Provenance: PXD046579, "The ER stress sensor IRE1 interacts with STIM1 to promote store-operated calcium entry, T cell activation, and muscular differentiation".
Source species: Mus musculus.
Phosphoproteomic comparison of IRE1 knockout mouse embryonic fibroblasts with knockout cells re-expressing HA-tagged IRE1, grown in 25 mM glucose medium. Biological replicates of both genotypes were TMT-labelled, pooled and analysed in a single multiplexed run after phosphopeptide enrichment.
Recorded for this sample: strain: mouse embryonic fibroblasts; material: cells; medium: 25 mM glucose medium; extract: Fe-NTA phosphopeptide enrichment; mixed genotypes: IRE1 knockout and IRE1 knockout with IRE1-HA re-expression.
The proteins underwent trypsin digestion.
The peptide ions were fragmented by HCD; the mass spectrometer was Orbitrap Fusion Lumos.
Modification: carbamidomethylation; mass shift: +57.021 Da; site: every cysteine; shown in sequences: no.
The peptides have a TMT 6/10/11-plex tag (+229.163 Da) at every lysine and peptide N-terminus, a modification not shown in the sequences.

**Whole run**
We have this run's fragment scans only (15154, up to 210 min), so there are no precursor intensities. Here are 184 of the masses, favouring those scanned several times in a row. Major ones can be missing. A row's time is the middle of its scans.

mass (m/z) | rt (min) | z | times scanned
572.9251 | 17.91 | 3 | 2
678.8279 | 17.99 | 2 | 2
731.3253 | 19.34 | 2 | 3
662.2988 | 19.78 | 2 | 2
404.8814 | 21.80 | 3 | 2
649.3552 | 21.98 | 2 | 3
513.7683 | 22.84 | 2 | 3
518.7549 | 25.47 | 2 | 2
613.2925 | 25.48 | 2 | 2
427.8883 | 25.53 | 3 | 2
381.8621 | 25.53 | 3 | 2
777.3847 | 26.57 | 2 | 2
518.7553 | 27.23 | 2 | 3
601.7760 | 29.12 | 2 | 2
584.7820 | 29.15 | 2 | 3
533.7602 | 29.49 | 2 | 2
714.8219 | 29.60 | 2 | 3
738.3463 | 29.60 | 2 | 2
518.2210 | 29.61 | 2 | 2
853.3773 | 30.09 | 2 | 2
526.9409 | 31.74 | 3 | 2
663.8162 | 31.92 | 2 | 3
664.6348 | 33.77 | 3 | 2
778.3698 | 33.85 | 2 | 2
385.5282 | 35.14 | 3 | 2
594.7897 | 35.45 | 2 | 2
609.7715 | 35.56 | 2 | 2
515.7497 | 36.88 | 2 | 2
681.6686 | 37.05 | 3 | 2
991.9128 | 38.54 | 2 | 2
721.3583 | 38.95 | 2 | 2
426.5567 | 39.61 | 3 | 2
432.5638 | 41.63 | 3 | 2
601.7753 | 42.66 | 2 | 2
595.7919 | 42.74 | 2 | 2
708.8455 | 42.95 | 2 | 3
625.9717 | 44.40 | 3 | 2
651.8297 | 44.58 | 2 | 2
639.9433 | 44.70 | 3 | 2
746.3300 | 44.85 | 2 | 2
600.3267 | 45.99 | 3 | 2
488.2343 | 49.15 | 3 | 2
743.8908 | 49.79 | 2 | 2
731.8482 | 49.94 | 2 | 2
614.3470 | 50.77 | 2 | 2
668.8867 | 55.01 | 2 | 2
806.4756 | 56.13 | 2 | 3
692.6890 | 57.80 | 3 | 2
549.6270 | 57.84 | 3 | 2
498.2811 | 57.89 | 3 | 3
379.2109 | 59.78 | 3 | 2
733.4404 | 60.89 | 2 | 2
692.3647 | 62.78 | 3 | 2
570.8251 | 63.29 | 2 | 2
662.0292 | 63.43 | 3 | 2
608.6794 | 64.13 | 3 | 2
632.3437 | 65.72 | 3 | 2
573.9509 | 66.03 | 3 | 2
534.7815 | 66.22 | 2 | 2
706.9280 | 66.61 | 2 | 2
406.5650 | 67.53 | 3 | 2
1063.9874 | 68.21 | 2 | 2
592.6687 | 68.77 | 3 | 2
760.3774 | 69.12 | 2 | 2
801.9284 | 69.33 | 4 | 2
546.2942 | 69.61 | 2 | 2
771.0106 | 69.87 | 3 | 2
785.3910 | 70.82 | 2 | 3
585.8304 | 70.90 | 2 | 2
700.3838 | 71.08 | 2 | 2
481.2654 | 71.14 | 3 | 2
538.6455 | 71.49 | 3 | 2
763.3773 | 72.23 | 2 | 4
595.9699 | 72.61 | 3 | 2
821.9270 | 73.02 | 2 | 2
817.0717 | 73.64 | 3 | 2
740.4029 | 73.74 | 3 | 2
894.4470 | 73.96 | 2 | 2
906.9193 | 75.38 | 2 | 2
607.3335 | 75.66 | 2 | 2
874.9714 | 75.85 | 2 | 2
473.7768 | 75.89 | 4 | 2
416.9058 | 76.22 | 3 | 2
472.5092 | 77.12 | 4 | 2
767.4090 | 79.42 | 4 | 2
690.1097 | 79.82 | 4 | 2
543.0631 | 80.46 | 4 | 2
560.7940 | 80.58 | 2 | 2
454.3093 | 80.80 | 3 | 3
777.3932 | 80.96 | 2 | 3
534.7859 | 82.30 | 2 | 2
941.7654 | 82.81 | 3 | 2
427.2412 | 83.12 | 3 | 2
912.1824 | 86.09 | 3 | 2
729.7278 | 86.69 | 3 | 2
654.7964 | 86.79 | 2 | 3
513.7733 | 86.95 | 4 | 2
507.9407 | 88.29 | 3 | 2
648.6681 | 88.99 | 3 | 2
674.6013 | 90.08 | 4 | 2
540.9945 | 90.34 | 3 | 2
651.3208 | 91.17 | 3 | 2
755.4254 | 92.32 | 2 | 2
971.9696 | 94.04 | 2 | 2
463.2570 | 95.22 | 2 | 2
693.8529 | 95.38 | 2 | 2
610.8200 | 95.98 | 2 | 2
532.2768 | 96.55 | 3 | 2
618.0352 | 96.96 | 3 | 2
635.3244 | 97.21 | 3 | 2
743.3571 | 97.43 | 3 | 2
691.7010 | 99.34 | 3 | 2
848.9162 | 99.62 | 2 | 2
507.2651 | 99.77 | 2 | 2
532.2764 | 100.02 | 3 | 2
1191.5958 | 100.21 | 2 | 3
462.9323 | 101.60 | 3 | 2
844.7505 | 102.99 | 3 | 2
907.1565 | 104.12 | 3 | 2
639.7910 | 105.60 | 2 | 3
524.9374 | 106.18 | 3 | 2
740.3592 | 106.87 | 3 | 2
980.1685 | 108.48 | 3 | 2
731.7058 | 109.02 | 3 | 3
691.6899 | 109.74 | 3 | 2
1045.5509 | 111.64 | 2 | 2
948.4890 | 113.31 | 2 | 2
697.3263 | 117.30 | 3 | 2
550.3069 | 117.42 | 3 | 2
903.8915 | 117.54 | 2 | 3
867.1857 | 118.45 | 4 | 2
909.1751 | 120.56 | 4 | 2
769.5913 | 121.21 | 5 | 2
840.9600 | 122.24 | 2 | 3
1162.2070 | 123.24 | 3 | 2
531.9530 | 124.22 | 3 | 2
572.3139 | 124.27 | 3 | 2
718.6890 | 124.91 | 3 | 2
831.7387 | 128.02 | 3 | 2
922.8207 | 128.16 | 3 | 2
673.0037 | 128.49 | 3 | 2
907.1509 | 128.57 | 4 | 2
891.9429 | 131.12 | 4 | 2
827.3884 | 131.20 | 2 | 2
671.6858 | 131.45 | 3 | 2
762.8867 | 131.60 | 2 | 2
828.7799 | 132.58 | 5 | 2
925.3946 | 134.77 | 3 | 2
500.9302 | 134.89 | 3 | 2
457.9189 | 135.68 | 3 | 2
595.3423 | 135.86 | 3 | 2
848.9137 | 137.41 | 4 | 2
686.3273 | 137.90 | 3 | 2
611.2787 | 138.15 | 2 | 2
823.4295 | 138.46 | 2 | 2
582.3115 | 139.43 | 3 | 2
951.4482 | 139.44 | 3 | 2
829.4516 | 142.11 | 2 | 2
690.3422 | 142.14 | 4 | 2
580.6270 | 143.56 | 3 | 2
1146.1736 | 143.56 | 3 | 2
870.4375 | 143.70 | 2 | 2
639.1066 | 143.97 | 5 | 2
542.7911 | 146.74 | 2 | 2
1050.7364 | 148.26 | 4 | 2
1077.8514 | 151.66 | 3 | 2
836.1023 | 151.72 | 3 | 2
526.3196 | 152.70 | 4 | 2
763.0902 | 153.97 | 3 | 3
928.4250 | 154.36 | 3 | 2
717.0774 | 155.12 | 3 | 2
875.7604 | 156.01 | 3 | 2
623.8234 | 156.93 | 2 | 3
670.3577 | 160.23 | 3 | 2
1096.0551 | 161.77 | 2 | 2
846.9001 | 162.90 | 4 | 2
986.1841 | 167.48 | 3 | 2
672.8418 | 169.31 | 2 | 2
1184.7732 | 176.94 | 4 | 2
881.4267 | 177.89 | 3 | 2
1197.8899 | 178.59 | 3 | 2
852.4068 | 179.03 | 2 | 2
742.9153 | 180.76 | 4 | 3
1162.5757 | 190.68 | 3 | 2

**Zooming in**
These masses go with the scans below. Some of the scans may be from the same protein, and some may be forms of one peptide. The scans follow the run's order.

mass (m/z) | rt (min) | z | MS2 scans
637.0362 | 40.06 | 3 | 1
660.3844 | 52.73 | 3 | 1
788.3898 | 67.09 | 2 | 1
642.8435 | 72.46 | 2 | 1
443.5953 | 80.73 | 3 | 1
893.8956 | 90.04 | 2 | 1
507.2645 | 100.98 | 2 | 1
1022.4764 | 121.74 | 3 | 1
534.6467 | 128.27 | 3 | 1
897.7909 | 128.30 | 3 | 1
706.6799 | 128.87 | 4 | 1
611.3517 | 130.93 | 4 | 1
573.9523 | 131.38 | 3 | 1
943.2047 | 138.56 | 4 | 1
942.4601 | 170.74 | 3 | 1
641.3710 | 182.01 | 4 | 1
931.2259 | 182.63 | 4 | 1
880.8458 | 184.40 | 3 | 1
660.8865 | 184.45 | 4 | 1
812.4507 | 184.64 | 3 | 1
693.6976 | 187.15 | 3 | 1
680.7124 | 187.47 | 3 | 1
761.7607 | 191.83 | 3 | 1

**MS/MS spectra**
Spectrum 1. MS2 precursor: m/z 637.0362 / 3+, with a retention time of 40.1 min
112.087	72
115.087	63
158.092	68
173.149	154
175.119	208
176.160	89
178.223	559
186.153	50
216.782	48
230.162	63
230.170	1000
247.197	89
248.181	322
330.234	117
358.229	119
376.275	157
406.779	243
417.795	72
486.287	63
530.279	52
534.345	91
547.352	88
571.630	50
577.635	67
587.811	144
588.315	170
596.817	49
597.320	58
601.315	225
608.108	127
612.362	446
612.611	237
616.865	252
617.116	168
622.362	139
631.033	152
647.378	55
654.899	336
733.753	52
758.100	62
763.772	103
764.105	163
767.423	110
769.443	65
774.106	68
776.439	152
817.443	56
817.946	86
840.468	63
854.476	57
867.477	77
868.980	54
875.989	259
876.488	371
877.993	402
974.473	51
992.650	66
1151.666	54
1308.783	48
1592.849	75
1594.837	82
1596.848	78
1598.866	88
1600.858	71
Peak assignments:
ion	m/z
intact tag	230.17
y9^2+	654.90
b3	601.32
y1	376.28
parent-H2O^3+	631.03
y11^2+	776.44
b1	358.23
a1	330.23
b11^2+	767.42
y6^2+	547.35
y3^2+	417.80
y5	992.65
b2	486.29
b8	974.47
y9	1308.78
ID: QQDGGTTGTTKK, 99%

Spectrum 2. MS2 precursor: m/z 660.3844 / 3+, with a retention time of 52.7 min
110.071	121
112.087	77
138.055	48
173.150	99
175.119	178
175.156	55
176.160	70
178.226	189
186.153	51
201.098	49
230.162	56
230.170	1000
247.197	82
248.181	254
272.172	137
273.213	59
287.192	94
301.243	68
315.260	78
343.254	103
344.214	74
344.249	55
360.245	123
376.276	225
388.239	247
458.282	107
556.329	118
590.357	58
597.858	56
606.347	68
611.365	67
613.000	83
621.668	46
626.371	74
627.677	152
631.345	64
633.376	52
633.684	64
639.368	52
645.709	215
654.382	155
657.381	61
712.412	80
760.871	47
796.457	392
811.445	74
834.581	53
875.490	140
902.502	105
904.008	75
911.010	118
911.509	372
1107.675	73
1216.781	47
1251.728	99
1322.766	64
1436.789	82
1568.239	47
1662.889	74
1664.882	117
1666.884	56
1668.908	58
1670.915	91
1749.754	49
Peak assignments:
ion	m/z
intact tag	230.17
y12^2+	796.46
b2	388.24
y1	376.28
parent-H2O^3+	654.38
a2	360.25
b4	556.33
y8	1251.73
b1	287.19
y10^2+	712.41
y8^2+	626.37
y6	1107.68
y9	1322.77
b5	657.38
y7^2+	597.86
y3	834.58
b5-H2O	639.37
ID: GTPATAGSSGETKK, 99%

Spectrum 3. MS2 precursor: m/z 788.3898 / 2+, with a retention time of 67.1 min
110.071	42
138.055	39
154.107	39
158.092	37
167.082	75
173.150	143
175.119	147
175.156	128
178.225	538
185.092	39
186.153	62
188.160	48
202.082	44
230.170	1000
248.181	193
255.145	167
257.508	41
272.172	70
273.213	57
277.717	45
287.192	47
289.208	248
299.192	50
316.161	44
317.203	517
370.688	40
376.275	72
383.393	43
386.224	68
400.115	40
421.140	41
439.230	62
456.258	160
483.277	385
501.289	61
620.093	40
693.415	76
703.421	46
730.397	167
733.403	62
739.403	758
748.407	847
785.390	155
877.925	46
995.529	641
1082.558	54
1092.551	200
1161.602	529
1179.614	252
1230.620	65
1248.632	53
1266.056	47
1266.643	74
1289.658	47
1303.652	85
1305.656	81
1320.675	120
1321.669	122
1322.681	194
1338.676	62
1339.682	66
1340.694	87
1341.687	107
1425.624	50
Peak assignments:
ion	m/z
intact tag	230.17
parent-H3PO4^2+	739.40
y9	995.53
y11-H3PO4	1161.60
b1	317.20
b3-H3PO4	483.28
a1	289.21
y2-NH3	255.15
y4	456.26
y7	785.39
y1	175.12
b5-H3PO4	693.42
y2	272.17
y4-NH3	439.23
y1-NH3	158.09
ID: SPS[Phospho]PISNQPSPR, 70%; or S[Phospho]PSPISNQPSPR, 25%
The fragments leave the site open.

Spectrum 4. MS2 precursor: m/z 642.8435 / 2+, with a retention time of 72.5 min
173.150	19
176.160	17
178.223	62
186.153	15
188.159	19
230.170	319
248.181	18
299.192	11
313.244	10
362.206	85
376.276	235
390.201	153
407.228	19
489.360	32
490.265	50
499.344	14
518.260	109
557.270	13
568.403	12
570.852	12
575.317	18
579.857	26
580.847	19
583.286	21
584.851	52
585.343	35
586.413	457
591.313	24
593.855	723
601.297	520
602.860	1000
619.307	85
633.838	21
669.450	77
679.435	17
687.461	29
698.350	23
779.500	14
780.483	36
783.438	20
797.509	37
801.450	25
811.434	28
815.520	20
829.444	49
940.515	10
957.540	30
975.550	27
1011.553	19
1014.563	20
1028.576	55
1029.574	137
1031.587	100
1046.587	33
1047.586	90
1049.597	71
Peak assignments:
ion	m/z
parent-H3PO4^2+	593.86
b4-H3PO4	601.30
y3	586.41
intact tag	230.17
y1	376.28
b3	518.26
y4-H3PO4	669.45
a3	490.27
y2	489.36
b6-H3PO4	811.43
b5-H3PO4	698.35
parent-H2O^2+	633.84
y3-H2O	568.40
ID: ACGT[Phospho]PIK, 35%

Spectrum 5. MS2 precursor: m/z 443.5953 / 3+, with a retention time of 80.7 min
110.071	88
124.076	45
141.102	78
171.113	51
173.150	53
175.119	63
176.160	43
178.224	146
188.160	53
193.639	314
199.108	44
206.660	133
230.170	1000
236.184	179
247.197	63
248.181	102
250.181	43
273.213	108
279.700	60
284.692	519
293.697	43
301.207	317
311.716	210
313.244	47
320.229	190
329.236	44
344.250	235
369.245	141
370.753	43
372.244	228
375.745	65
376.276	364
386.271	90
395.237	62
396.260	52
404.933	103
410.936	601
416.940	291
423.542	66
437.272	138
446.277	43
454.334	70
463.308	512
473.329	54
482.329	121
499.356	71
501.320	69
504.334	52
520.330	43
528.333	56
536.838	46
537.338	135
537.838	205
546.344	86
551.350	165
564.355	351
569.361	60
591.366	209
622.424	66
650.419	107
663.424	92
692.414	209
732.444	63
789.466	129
Peak assignments:
ion	m/z
intact tag	230.17
parent-H3PO4^3+	410.94
b3-H3PO4^2+	284.69
y2	463.31
y1	376.28
y3	564.36
b1^2+	193.64
b2-NH3	482.33
y4	663.42
b1	386.27
y3-H2O	546.34
b2	499.36
y5-H3PO4	732.44
y2-NH3	446.28
b2^2+	250.18
ID: RLS[Phospho]VTSK, 99%

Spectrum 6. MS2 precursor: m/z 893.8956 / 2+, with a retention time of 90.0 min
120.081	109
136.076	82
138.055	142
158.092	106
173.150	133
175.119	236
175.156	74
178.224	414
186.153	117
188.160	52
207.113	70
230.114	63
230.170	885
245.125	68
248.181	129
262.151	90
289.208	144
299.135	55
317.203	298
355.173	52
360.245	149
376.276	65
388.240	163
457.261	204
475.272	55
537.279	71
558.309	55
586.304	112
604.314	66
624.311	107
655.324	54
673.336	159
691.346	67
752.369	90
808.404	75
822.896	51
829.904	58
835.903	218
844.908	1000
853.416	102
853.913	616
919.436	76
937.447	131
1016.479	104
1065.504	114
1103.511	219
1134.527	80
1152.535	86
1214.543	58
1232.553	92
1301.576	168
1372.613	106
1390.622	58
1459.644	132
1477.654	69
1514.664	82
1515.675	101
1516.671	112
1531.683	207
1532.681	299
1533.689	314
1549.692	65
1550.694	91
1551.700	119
Peak assignments:
ion	m/z
parent-H3PO4^2+	844.91
intact tag	230.17
b1	317.20
y1	175.12
y9	1103.51
b3-H3PO4	457.26
y11-H3PO4	1301.58
b2	388.24
b5-H3PO4	673.34
a2	360.25
a1	289.21
b7-H3PO4	937.45
b8-H3PO4	1065.50
b4-H3PO4	586.30
F immonium	120.08
y5	624.31
y12-H3PO4	1372.61
y1-NH3	158.09
y8	1016.48
y7	853.42
y10	1232.55
y6	752.37
y2	262.15
b9-H3PO4	1152.54
Y immonium	136.08
y4	537.28
y2-NH3	245.13
internal TQ	230.11
y10-H2O	1214.54
ID: SAS[Phospho]ESYTQSFQSR, 65%; or SASES[Phospho]YTQSFQSR, 30%
The fragments leave the site open.

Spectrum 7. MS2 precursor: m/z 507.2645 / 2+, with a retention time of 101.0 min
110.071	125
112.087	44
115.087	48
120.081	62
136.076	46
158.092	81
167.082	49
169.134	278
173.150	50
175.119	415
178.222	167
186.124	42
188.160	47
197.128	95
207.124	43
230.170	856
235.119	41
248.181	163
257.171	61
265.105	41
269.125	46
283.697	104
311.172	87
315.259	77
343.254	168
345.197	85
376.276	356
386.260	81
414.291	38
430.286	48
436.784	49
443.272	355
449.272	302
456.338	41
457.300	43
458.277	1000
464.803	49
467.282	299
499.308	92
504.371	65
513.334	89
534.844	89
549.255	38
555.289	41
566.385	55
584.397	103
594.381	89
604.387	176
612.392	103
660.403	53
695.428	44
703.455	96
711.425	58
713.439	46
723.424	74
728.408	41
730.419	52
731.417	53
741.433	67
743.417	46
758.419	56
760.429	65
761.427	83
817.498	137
Peak assignments:
ion	m/z
intact tag	230.17
y1	175.12
b1	345.20
y1-NH3	158.09
R-NH3 immonium	112.09
y5	555.29
ID: DNGEPPR, 25%

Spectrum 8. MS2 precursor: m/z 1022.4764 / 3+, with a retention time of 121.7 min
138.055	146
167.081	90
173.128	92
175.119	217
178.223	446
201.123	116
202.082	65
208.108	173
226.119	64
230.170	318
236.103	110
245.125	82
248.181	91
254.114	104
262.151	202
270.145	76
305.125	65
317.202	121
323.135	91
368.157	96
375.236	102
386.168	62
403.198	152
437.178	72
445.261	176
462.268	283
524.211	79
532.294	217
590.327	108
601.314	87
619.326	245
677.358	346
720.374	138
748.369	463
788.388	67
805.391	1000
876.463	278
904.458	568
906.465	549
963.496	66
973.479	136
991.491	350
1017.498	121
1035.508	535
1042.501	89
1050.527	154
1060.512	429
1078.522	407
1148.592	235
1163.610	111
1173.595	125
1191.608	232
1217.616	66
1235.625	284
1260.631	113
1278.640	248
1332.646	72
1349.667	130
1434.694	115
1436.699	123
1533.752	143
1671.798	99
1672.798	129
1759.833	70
Peak assignments:
ion	m/z
b6	805.39
b7	904.46
y8	906.47
y9	1035.51
b5	748.37
b9-H2O	1060.51
b9	1078.52
b8	991.49
y6	677.36
intact tag	230.17
y11	1235.63
y4	462.27
a7	876.46
b11	1278.64
b4	619.33
y10	1148.59
b10	1191.61
y1	175.12
b3	532.29
y2	262.15
b2	445.26
a9	1050.53
y14	1533.75
a5	720.37
b8-H2O	973.48
y12	1349.67
b10-H2O	1173.60
y13	1436.70
y9-H2O	1017.50
b1	317.20
internal SL	201.12
b13-H3PO4	1434.69
b11-H2O	1260.63
a10	1163.61
y5	590.33
y3	375.24
internal SL-CO	173.13
b4-H2O	601.31
y2-NH3	245.13
y12-NH3	1332.65
y7-NH3	788.39
y11-H2O	1217.62
a8	963.50
internal SN	202.08
internal PSNS	386.17
ID: SQSSEGVSSLSSS[Phospho]PSNSLETQSQSLSR, 90%; or SQSSEGVSSLSS[Phospho]SPSNSLETQSQSLSR, 10%
The fragments leave the site open.

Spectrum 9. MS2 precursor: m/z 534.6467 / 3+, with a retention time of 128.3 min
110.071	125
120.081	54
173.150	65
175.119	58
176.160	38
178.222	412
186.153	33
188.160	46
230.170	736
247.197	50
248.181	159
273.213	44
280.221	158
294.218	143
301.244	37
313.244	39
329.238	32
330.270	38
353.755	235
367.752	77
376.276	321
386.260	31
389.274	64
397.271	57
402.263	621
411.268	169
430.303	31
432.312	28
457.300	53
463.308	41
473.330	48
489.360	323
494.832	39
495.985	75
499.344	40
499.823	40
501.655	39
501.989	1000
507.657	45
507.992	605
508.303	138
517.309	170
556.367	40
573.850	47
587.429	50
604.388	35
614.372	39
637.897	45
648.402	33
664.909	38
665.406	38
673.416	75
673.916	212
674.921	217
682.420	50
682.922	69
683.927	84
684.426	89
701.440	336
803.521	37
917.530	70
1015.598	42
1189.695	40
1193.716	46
Peak assignments:
ion	m/z
parent-H3PO4^3+	501.99
intact tag	230.17
b3-H3PO4^2+	402.26
y4	701.44
y2	489.36
y1	376.28
b1^2+	294.22
b5-H3PO4^2+	508.30
b2^2+	367.75
y6-H3PO4	917.53
F immonium	120.08
b1	587.43
b5-H3PO4	1015.60
b3-H3PO4	803.52
y3	604.39
ID: KFS[Phospho]PDLK, 99%

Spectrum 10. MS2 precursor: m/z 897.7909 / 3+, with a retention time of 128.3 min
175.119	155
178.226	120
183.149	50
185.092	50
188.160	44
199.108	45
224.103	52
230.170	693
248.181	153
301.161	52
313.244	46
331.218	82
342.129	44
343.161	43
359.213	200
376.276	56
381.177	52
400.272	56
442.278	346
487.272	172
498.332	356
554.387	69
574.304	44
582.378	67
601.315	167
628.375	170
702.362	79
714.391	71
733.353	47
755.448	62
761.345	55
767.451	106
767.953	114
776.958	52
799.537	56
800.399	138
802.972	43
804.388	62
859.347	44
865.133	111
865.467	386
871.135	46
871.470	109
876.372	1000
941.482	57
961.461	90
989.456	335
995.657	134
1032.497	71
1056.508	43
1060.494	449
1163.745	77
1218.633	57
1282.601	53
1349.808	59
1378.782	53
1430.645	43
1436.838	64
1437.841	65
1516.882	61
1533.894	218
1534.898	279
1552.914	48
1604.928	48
Peak assignments:
ion	m/z
b5	876.37
intact tag	230.17
b7	1060.49
y7^2+	498.33
y4	442.28
b6	989.46
y13-H3PO4 isotope	1534.90
y13-H3PO4	1533.89
b1	359.21
b2	487.27
b3	601.32
y1	175.12
y7	995.66
y13-H3PO4^2+ isotope	767.95
parent-H3PO4^3+	865.13
y13-H3PO4^2+	767.45
a6	961.46
a1	331.22
y9-H3PO4	1163.75
a7	1032.50
internal PVK	554.39
y9-H3PO4^2+	582.38
y12-H3PO4 isotope	1437.84
y12-H3PO4	1436.84
y11-H3PO4	1349.81
y5	799.54
y5^2+	400.27
b4	761.35
internal PS	185.09
y14-H3PO4	1604.93
a4	733.35
b5-NH3	859.35
b11	1430.65
y14-H3PO4^2+	802.97
ID: EQNCDLAPSGEVS[Phospho]PVKPLGR, 99%

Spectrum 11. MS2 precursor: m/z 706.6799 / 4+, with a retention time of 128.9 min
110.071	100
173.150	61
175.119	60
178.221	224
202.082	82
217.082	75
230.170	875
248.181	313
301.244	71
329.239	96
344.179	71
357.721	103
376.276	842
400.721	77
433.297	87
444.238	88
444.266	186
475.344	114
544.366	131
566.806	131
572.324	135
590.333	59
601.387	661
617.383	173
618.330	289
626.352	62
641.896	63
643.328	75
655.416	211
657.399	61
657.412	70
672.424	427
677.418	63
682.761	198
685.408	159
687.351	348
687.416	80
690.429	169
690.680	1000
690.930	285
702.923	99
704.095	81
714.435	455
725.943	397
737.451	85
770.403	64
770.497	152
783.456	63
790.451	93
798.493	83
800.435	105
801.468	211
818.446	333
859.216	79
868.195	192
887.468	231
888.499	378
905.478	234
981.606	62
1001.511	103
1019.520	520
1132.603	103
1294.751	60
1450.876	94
Peak assignments:
ion	m/z
parent-CH4SO^4+	690.68
intact tag	230.17
y1	376.28
y5	714.44
y11^2+	725.94
parent-CH4SO^4+ isotope	690.93
b2	444.27
y4	617.38
b4	685.41
a5	770.50
b3	572.32
y5^2+	357.72
b1	329.24
y11	1450.88
y2	433.30
internal PAGGPK	737.45
b5	798.49
b14^3+	704.10
b8^2+	687.42
a1	301.24
a4	657.41
y9^2+	641.90
y10^2+	677.42
ID: VDQIIM[Oxidation]AKPAGGPKPPSGK, 99%

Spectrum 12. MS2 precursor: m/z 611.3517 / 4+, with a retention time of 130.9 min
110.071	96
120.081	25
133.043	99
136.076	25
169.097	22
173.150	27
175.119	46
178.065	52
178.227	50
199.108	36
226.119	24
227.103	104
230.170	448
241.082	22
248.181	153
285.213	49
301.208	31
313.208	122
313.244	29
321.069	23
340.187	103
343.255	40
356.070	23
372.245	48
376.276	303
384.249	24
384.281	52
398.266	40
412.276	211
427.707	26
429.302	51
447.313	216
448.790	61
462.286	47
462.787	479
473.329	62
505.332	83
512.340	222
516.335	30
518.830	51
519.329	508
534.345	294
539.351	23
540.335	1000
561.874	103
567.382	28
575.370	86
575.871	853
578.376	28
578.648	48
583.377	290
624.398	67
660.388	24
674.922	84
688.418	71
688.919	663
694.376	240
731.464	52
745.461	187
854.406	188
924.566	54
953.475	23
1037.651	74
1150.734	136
Peak assignments:
ion	m/z
b6^2+	575.87
b8^2+	688.92
b5^2+	519.33
b4^2+	462.79
intact tag	230.17
y1	376.28
y3	534.35
y4	694.38
y2	447.31
y5	854.41
b9^2+	745.46
b6	1150.73
internal PE	227.10
internal LPE	340.19
C(cam) immonium	133.04
H immonium	110.07
b5	1037.65
b7^2+	624.40
b4	924.57
y2-H2O	429.30
b3^2+	398.27
internal PE-CO	199.11
y3-H2O	516.34
y5^2+	427.71
b6^3+	384.25
y6	953.48
internal CC	321.07
ID: KAHEILPELVCCSAK, 99%

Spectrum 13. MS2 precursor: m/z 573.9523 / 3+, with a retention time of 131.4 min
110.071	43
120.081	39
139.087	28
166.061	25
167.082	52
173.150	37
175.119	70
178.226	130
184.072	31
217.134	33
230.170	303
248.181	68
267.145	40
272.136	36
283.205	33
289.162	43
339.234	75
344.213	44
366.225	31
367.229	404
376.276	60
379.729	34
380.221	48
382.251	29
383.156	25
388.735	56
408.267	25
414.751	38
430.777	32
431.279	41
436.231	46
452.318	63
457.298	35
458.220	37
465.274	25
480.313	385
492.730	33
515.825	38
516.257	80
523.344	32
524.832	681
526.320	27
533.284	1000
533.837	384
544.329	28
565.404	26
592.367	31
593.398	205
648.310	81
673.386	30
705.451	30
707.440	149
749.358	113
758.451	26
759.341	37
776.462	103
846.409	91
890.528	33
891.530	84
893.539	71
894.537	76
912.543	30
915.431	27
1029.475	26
Peak assignments:
ion	m/z
y4	533.28
b1	367.23
b2	480.31
intact tag	230.17
b3	593.40
b4	707.44
y6	749.36
b5-H3PO4	776.46
y7	846.41
y5	648.31
y4-NH3	516.26
a1	339.23
y1	175.12
a2	452.32
b5-H3PO4^2+	388.74
y3	436.23
y2	289.16
H immonium	110.07
y4^2+	267.15
F immonium	120.08
y8-H3PO4^2+	458.22
y2-NH3	272.14
y8-H3PO4	915.43
y9-H3PO4	1029.48
a3	565.40
ID: HLLNS[Phospho]PTDPFNR, 99%

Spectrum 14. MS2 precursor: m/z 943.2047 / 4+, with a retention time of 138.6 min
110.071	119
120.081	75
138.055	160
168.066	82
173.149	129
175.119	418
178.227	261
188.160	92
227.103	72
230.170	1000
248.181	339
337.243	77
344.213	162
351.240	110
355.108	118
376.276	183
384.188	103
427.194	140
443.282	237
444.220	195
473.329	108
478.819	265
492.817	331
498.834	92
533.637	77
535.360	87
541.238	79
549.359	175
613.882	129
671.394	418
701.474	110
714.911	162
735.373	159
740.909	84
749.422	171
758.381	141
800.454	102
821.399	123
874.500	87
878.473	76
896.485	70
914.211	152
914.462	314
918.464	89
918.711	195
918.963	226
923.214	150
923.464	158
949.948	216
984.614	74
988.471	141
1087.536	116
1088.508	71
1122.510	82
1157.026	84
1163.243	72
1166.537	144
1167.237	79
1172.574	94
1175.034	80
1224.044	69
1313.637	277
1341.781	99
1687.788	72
Peak assignments:
ion	m/z
intact tag	230.17
y1	175.12
b8^2+	671.39
b5^2+	492.82
y12	1313.64
b4^2+	443.28
parent-H3PO4^4+ isotope	918.96
y18^2+	949.95
y4	444.22
parent-H3PO4^4+	918.71
b6^2+	549.36
b10-H3PO4^2+	749.42
b9^2+	714.91
b1	344.21
y13^2+	735.37
y9	988.47
y7	758.38
y4-NH3	427.19
b7^2+	613.88
y15^2+	821.40
y10	1087.54
b2^2+	351.24
b2	701.47
b8	1341.78
y21-H3PO4^2+	1122.51
y5-NH3	541.24
F immonium	120.08
internal PE	227.10
ID: NKPSVLEDSS[Phospho]FEGAEGDRPEVTESINPGDR, 95%

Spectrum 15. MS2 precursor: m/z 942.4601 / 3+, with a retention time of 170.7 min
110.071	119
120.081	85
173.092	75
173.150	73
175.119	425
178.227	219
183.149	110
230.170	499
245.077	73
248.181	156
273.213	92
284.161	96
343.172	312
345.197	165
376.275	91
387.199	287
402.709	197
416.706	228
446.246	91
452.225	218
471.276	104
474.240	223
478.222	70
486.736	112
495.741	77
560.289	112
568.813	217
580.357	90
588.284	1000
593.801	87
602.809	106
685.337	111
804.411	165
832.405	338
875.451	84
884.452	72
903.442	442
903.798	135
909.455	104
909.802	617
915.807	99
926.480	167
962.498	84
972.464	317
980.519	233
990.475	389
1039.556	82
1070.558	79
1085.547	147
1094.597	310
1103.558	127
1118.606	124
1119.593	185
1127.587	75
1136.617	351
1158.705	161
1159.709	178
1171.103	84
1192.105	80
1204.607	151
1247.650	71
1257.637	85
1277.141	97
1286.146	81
Peak assignments:
ion	m/z
b3	588.28
parent-H3PO4^3+	909.80
intact tag	230.17
b6	903.44
y1	175.12
b7	990.48
y11-H3PO4	1136.62
b5	832.41
b7-H2O	972.46
y3	387.20
b2	474.24
y11-H3PO4^2+	568.81
y9-H3PO4	926.48
b1	345.20
a5	804.41
b9	1204.61
b8-H2O	1085.55
b8	1103.56
a3	560.29
b4	685.34
y17-H2O^2+	909.46
b23-H3PO4^2+	1277.14
a2	446.25
F immonium	120.08
b10-H2O	1257.64
a6	875.45
b21-H3PO4^2+	1171.10
y10-H3PO4	1039.56
y23-H3PO4^2+	1192.11
y21-H3PO4^2+	1070.56
b20-H2O^2+	1127.59
internal TA	173.09
ID: DENPFASLTATSQPIATAARS[Phospho]PDR, 98%

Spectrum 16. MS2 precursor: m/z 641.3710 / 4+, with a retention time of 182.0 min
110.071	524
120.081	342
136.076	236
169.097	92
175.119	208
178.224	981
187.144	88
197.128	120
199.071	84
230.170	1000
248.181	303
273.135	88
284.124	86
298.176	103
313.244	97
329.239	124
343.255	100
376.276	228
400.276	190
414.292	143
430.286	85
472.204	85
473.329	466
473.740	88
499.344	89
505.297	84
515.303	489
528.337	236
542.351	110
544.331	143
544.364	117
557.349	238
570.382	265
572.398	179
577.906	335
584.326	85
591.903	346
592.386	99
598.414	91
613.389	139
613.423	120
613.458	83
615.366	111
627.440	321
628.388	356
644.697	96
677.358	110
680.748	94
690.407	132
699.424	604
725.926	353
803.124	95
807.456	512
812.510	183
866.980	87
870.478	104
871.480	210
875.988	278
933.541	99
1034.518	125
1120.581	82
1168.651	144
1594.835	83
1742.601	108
Peak assignments:
ion	m/z
intact tag	230.17
b5	699.42
H immonium	110.07
y11^2+	807.46
b3	515.30
b4	628.39
y10^2+	725.93
y12^2+	875.99
Y immonium	136.08
y1	175.12
b2	400.28
b6	812.51
y9^2+	690.41
b1	329.24
b13^3+	644.70
y12^3+	584.33
ID: VADIALHYANKYNIMLVR, 99%

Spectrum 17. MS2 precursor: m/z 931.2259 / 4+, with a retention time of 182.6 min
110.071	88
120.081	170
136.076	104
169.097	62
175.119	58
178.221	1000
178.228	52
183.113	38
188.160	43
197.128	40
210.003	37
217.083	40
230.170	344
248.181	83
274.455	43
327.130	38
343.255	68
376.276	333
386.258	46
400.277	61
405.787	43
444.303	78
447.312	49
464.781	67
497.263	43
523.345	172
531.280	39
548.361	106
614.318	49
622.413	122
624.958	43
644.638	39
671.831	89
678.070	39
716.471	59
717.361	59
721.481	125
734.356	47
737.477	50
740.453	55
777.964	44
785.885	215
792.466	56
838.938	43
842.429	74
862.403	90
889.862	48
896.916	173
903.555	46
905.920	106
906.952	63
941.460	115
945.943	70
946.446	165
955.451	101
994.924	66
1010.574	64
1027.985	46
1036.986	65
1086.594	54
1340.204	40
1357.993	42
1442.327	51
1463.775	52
Peak assignments:
ion	m/z
intact tag	230.17
y1	376.28
b14-H2O^2+	896.92
y2	523.35
F immonium	120.08
b15-H2O^2+	946.45
y4	721.48
y3	622.41
b14^2+	905.92
Y immonium	136.08
b15^2+	955.45
b13^2+	862.40
H immonium	110.07
b2	444.30
b1	343.26
b16^2+	1036.99
b5	737.48
b16-H2O^2+	1027.99
ID: LTPPVQEEMGHCDSVYLSEVGDTQVVVFK, 90%

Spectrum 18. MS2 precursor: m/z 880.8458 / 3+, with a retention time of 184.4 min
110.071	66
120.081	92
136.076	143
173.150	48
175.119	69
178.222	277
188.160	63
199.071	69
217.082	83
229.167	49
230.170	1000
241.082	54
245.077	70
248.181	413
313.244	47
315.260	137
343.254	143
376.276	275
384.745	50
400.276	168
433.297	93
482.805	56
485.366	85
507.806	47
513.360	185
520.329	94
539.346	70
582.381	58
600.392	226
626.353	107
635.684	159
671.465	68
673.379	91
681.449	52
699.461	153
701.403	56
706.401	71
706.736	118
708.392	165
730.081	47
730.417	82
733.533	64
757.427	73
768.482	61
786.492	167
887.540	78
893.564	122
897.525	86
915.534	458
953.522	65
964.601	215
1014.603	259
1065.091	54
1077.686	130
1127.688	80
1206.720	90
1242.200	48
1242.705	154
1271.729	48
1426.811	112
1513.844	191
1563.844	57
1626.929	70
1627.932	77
Peak assignments:
ion	m/z
intact tag	230.17
b7	915.53
y1	376.28
b8	1014.60
b4	600.39
y4	964.60
y9	1513.84
b3	513.36
b2	400.28
b6	786.49
b5	699.46
Y immonium	136.08
b1	343.25
a1	315.26
y5	1077.69
y3	893.56
y8	1426.81
y6	1206.72
b7-H2O	897.53
a3	485.37
internal SE	217.08
b9	1127.69
a7	887.54
y10 isotope	1627.93
y9^2+	757.43
y5^2+	539.35
y10	1626.93
internal SE-H2O	199.07
a5	671.47
y2	733.53
b6-H2O	768.48
b4-H2O	582.38
b13	1563.84
y4^2+	482.81
b5-H2O	681.45
ID: IGLSVSEVISGYEIACKK, 99%

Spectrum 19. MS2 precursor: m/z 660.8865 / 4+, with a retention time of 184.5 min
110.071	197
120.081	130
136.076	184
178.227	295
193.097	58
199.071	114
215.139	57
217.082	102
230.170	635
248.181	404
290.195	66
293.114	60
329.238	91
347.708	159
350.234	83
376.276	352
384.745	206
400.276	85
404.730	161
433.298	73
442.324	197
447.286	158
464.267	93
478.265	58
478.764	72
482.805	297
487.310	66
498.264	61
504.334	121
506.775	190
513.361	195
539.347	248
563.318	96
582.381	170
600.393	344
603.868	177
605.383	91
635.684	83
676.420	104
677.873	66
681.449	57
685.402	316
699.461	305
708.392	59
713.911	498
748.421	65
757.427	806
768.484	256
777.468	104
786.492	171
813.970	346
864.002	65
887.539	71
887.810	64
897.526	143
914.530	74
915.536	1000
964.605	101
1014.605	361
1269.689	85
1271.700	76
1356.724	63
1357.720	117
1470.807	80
Same neutral mass as scan 18, at another charge and at about the same time. The peaks in common include scan 18's b6, b7, b8, y1, y4, y4^2+, y5^2+ and y9^2+.
Peak assignments:
ion	m/z
b7	915.54
y9^2+	757.43
intact tag	230.17
y8^2+	713.91
b8	1014.61
y1	376.28
y10^2+	813.97
b4	600.39
y7^2+	685.40
b5	699.46
y4^2+	482.81
b6-H2O	768.48
y5^2+	539.35
b3	513.36
Y immonium	136.08
y6^2+	603.87
b6	786.49
b4-H2O	582.38
y3^2+	447.29
b7-H2O	897.53
internal SE-H2O	199.07
internal SE	217.08
y4	964.61
b2	400.28
a7	887.54
y9-H2O^2+	748.42
internal YE	293.11
b5-H2O	681.45
ID: IGLSVSEVISGYEIACKK, 99%

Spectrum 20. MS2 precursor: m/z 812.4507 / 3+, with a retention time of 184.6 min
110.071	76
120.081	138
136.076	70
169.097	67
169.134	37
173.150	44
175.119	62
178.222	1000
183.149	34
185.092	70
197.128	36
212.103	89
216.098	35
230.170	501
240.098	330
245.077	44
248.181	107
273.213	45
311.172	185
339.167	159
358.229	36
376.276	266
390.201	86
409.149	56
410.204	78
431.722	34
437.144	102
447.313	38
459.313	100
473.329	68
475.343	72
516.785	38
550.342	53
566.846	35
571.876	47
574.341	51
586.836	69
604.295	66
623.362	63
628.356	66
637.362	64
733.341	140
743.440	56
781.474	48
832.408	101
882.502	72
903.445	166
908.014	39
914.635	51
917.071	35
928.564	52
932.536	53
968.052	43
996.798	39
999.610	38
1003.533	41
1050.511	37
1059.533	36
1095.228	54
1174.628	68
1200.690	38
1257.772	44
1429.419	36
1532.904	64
Peak assignments:
ion	m/z
intact tag	230.17
y1	376.28
b6	903.45
b4	733.34
F immonium	120.08
b5	832.41
b1	390.20
b3	604.30
y11	1532.90
y6	914.64
y8^2+	571.88
y9	1257.77
y14-NH3^2+	908.01
b7	1050.51
ID: CVDEVAFQDEVVAVLRK, 99%

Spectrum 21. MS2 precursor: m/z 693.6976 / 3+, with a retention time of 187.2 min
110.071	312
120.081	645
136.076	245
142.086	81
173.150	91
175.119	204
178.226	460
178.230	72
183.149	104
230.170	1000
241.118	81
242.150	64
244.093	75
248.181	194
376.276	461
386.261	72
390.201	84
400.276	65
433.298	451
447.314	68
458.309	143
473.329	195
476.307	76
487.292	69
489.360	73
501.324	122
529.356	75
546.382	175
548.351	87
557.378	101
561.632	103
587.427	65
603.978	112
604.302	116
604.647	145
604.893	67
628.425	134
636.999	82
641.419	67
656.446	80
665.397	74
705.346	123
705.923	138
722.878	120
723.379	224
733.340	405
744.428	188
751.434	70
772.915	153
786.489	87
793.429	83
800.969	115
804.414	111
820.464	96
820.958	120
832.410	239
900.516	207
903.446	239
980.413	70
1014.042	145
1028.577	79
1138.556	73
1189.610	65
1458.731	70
Peak assignments:
ion	m/z
intact tag	230.17
F immonium	120.08
b4	733.34
b5	832.41
b6	903.45
y8	900.52
y1	175.12
y4	458.31
a4	705.35
b3	604.30
a5	804.41
y5	557.38
b1	390.20
y6	656.45
y9	1028.58
ID: CVDEVAFQDEVVAVLR isolated at M+1, 99%

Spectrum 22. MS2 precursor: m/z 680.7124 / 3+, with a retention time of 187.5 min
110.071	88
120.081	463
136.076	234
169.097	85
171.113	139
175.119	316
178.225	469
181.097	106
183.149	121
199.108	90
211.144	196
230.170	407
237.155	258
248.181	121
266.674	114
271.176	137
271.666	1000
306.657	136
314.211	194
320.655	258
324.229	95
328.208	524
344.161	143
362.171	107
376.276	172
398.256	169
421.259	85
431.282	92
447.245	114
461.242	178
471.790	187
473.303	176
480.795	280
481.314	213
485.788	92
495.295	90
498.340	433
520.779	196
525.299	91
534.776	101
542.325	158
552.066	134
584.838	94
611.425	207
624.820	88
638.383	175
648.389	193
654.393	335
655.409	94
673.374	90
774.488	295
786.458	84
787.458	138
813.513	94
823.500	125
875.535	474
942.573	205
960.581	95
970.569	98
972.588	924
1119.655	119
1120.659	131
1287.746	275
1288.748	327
Peak assignments:
ion	m/z
b3-H3PO4^2+	271.67
y8	972.59
b4-H3PO4^2+	328.21
y7	875.54
F immonium	120.08
y4	498.34
intact tag	230.17
y11 isotope	1288.75
y1	175.12
y6	774.49
y11	1287.75
b3^2+	320.66
b2^2+	237.16
Y immonium	136.08
y4-NH3	481.31
y5	611.43
internal LP	211.14
b6^2+	461.24
b2	473.30
b3-H3PO4	542.33
internal PTY-H2O	344.16
internal PT-CO	171.11
y2-NH3	271.18
y9 isotope	1120.66
b6-H3PO4	823.50
internal LP-CO	183.15
y9	1119.66
internal PTY	362.17
internal PT-H2O	181.10
b7^2+	534.78
b7-H3PO4	970.57
internal LPL	324.23
b9-H3PO4^2+	584.84
b4-H3PO4	655.41
b7-H3PO4^2+	485.79
internal PT	199.11
b9-H2O^2+	624.82
internal PA	169.10
ID: SRS[Phospho]LPAFPTYLPLIR, 99%

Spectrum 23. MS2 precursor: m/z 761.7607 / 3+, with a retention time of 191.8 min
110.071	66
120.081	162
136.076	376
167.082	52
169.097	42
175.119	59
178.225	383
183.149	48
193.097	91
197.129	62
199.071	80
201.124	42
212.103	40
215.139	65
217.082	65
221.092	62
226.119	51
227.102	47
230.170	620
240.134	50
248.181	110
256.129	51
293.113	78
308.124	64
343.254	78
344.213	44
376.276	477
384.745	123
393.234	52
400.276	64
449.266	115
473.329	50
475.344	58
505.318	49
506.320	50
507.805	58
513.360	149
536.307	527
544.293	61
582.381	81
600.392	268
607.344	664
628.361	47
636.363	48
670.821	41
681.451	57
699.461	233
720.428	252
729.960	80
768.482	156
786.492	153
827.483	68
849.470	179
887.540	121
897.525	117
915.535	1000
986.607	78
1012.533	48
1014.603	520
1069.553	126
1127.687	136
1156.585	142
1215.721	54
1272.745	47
Relative to scan 18, this peptide measures about 357.26 Da lighter. Recurring here: that scan's b3, b4, b5, b6, b7, b8, b9 and y1. Moved by the same mass: that scan's y3 to 536.31 (y2 here), y4 to 607.34 (y3 here), y5 to 720.43 (y4 here), y6 to 849.47 (y5 here), y8 to 1069.55 (y7 here).
Peak assignments:
ion	m/z
b7	915.54
y3	607.34
intact tag	230.17
y2	536.31
b8	1014.60
y1	376.28
Y immonium	136.08
b4	600.39
y4	720.43
b5	699.46
y5	849.47
b6-H2O	768.48
b6	786.49
b3	513.36
y8	1156.59
b9	1127.69
y7	1069.55
a7	887.54
b7-H2O	897.53
internal GY-CO	193.10
b4-H2O	582.38
internal SE-H2O	199.07
internal YE	293.11
b1	343.25
a8	986.61
internal SE	217.08
b2	400.28
internal SGY	308.12
internal GY	221.09
b5-H2O	681.45
y6	1012.53
internal LS	201.12
ID: IGLSVSEVISGYEIACK, 99%

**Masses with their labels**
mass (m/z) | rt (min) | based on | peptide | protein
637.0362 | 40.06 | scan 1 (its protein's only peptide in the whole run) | QQDGGTTGTTKK | Ash2l (rests on one peptide)
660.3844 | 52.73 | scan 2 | GTPATAGSSGETKK | Rfc4
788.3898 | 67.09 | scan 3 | SPS[Phospho]PISNQPSPR (site uncertain) | Tab3
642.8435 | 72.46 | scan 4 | ACGT[Phospho]PIK (only a guess) | -
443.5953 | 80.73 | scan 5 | RLS[Phospho]VTSK | Tab3 (or a close relative)
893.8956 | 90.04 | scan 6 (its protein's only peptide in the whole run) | SAS[Phospho]ESYTQSFQSR (site uncertain) | Pi4k2a (rests on one peptide)
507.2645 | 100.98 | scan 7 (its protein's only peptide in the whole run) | DNGEPPR (only a guess) | Pcdhb6, if the peptide is right (rests on one peptide)
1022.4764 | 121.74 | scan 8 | SQSSEGVSSLSSS[Phospho]PSNSLETQSQSLSR (site uncertain) | Ube4b
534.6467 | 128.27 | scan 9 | KFS[Phospho]PDLK | Dgcr8
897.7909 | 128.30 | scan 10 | EQNCDLAPSGEVS[Phospho]PVKPLGR | Dgcr8
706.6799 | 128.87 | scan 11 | VDQIIM[Oxidation]AKPAGGPKPPSGK | Cct8
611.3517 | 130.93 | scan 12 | KAHEILPELVCCSAK | Cct8
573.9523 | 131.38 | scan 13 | HLLNS[Phospho]PTDPFNR | Ube4b
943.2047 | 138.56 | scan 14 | NKPSVLEDSS[Phospho]FEGAEGDRPEVTESINPGDR | Lyst
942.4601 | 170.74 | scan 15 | DENPFASLTATSQPIATAARS[Phospho]PDR | Ube4b
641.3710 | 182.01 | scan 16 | VADIALHYANKYNIMLVR | Cct8
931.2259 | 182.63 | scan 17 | LTPPVQEEMGHCDSVYLSEVGDTQVVVFK | Cct8
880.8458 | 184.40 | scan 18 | IGLSVSEVISGYEIACKK | Cct8
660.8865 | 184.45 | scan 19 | IGLSVSEVISGYEIACKK | Cct8
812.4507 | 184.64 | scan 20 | CVDEVAFQDEVVAVLRK | Rfc4
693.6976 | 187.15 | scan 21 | CVDEVAFQDEVVAVLR isolated at M+1 | Rfc4
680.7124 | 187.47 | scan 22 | SRS[Phospho]LPAFPTYLPLIR | Lyst
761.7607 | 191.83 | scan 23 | IGLSVSEVISGYEIACK | Cct8

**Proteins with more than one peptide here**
- Scans 2, 20 and 21: 3 peptides of Replication factor C subunit 4 (Rfc4, Q99J62). These scans cover residues 21-34 and 48-64 of its 364 residues.
- Scans 3 and 5: 2 peptides of TGF-beta-activated kinase 1 and MAP3K7-binding protein 3 (Tab3, Q571K4). These scans cover residues 387-398 and 647-653 of its 716 residues. 1 of the peptides could also come from a close relative.
- Scans 8, 13 and 15: 3 peptides of Ubiquitin conjugation factor E4 B (Ube4b, Q9ES00). These scans cover residues 76-102, 218-241 and 1132-1143 of its 1173 residues.
- Scans 9 and 10: 2 peptides of Microprocessor complex subunit DGCR8 (Dgcr8, Q9EQM6). These scans cover residues 107-113 and 365-384 of its 773 residues.
- Scans 11, 12, 16, 17, 18, 19 and 23: 6 peptides of T-complex protein 1 subunit theta (Cct8, P42932). These scans cover residues 121-152, 297-314, 336-364 and 521-539 of its 548 residues.
- Scans 14 and 22: 2 peptides of Lysosomal-trafficking regulator (Lyst, P97412). These scans cover residues 1495-1524 and 2097-2111 of its 3788 residues.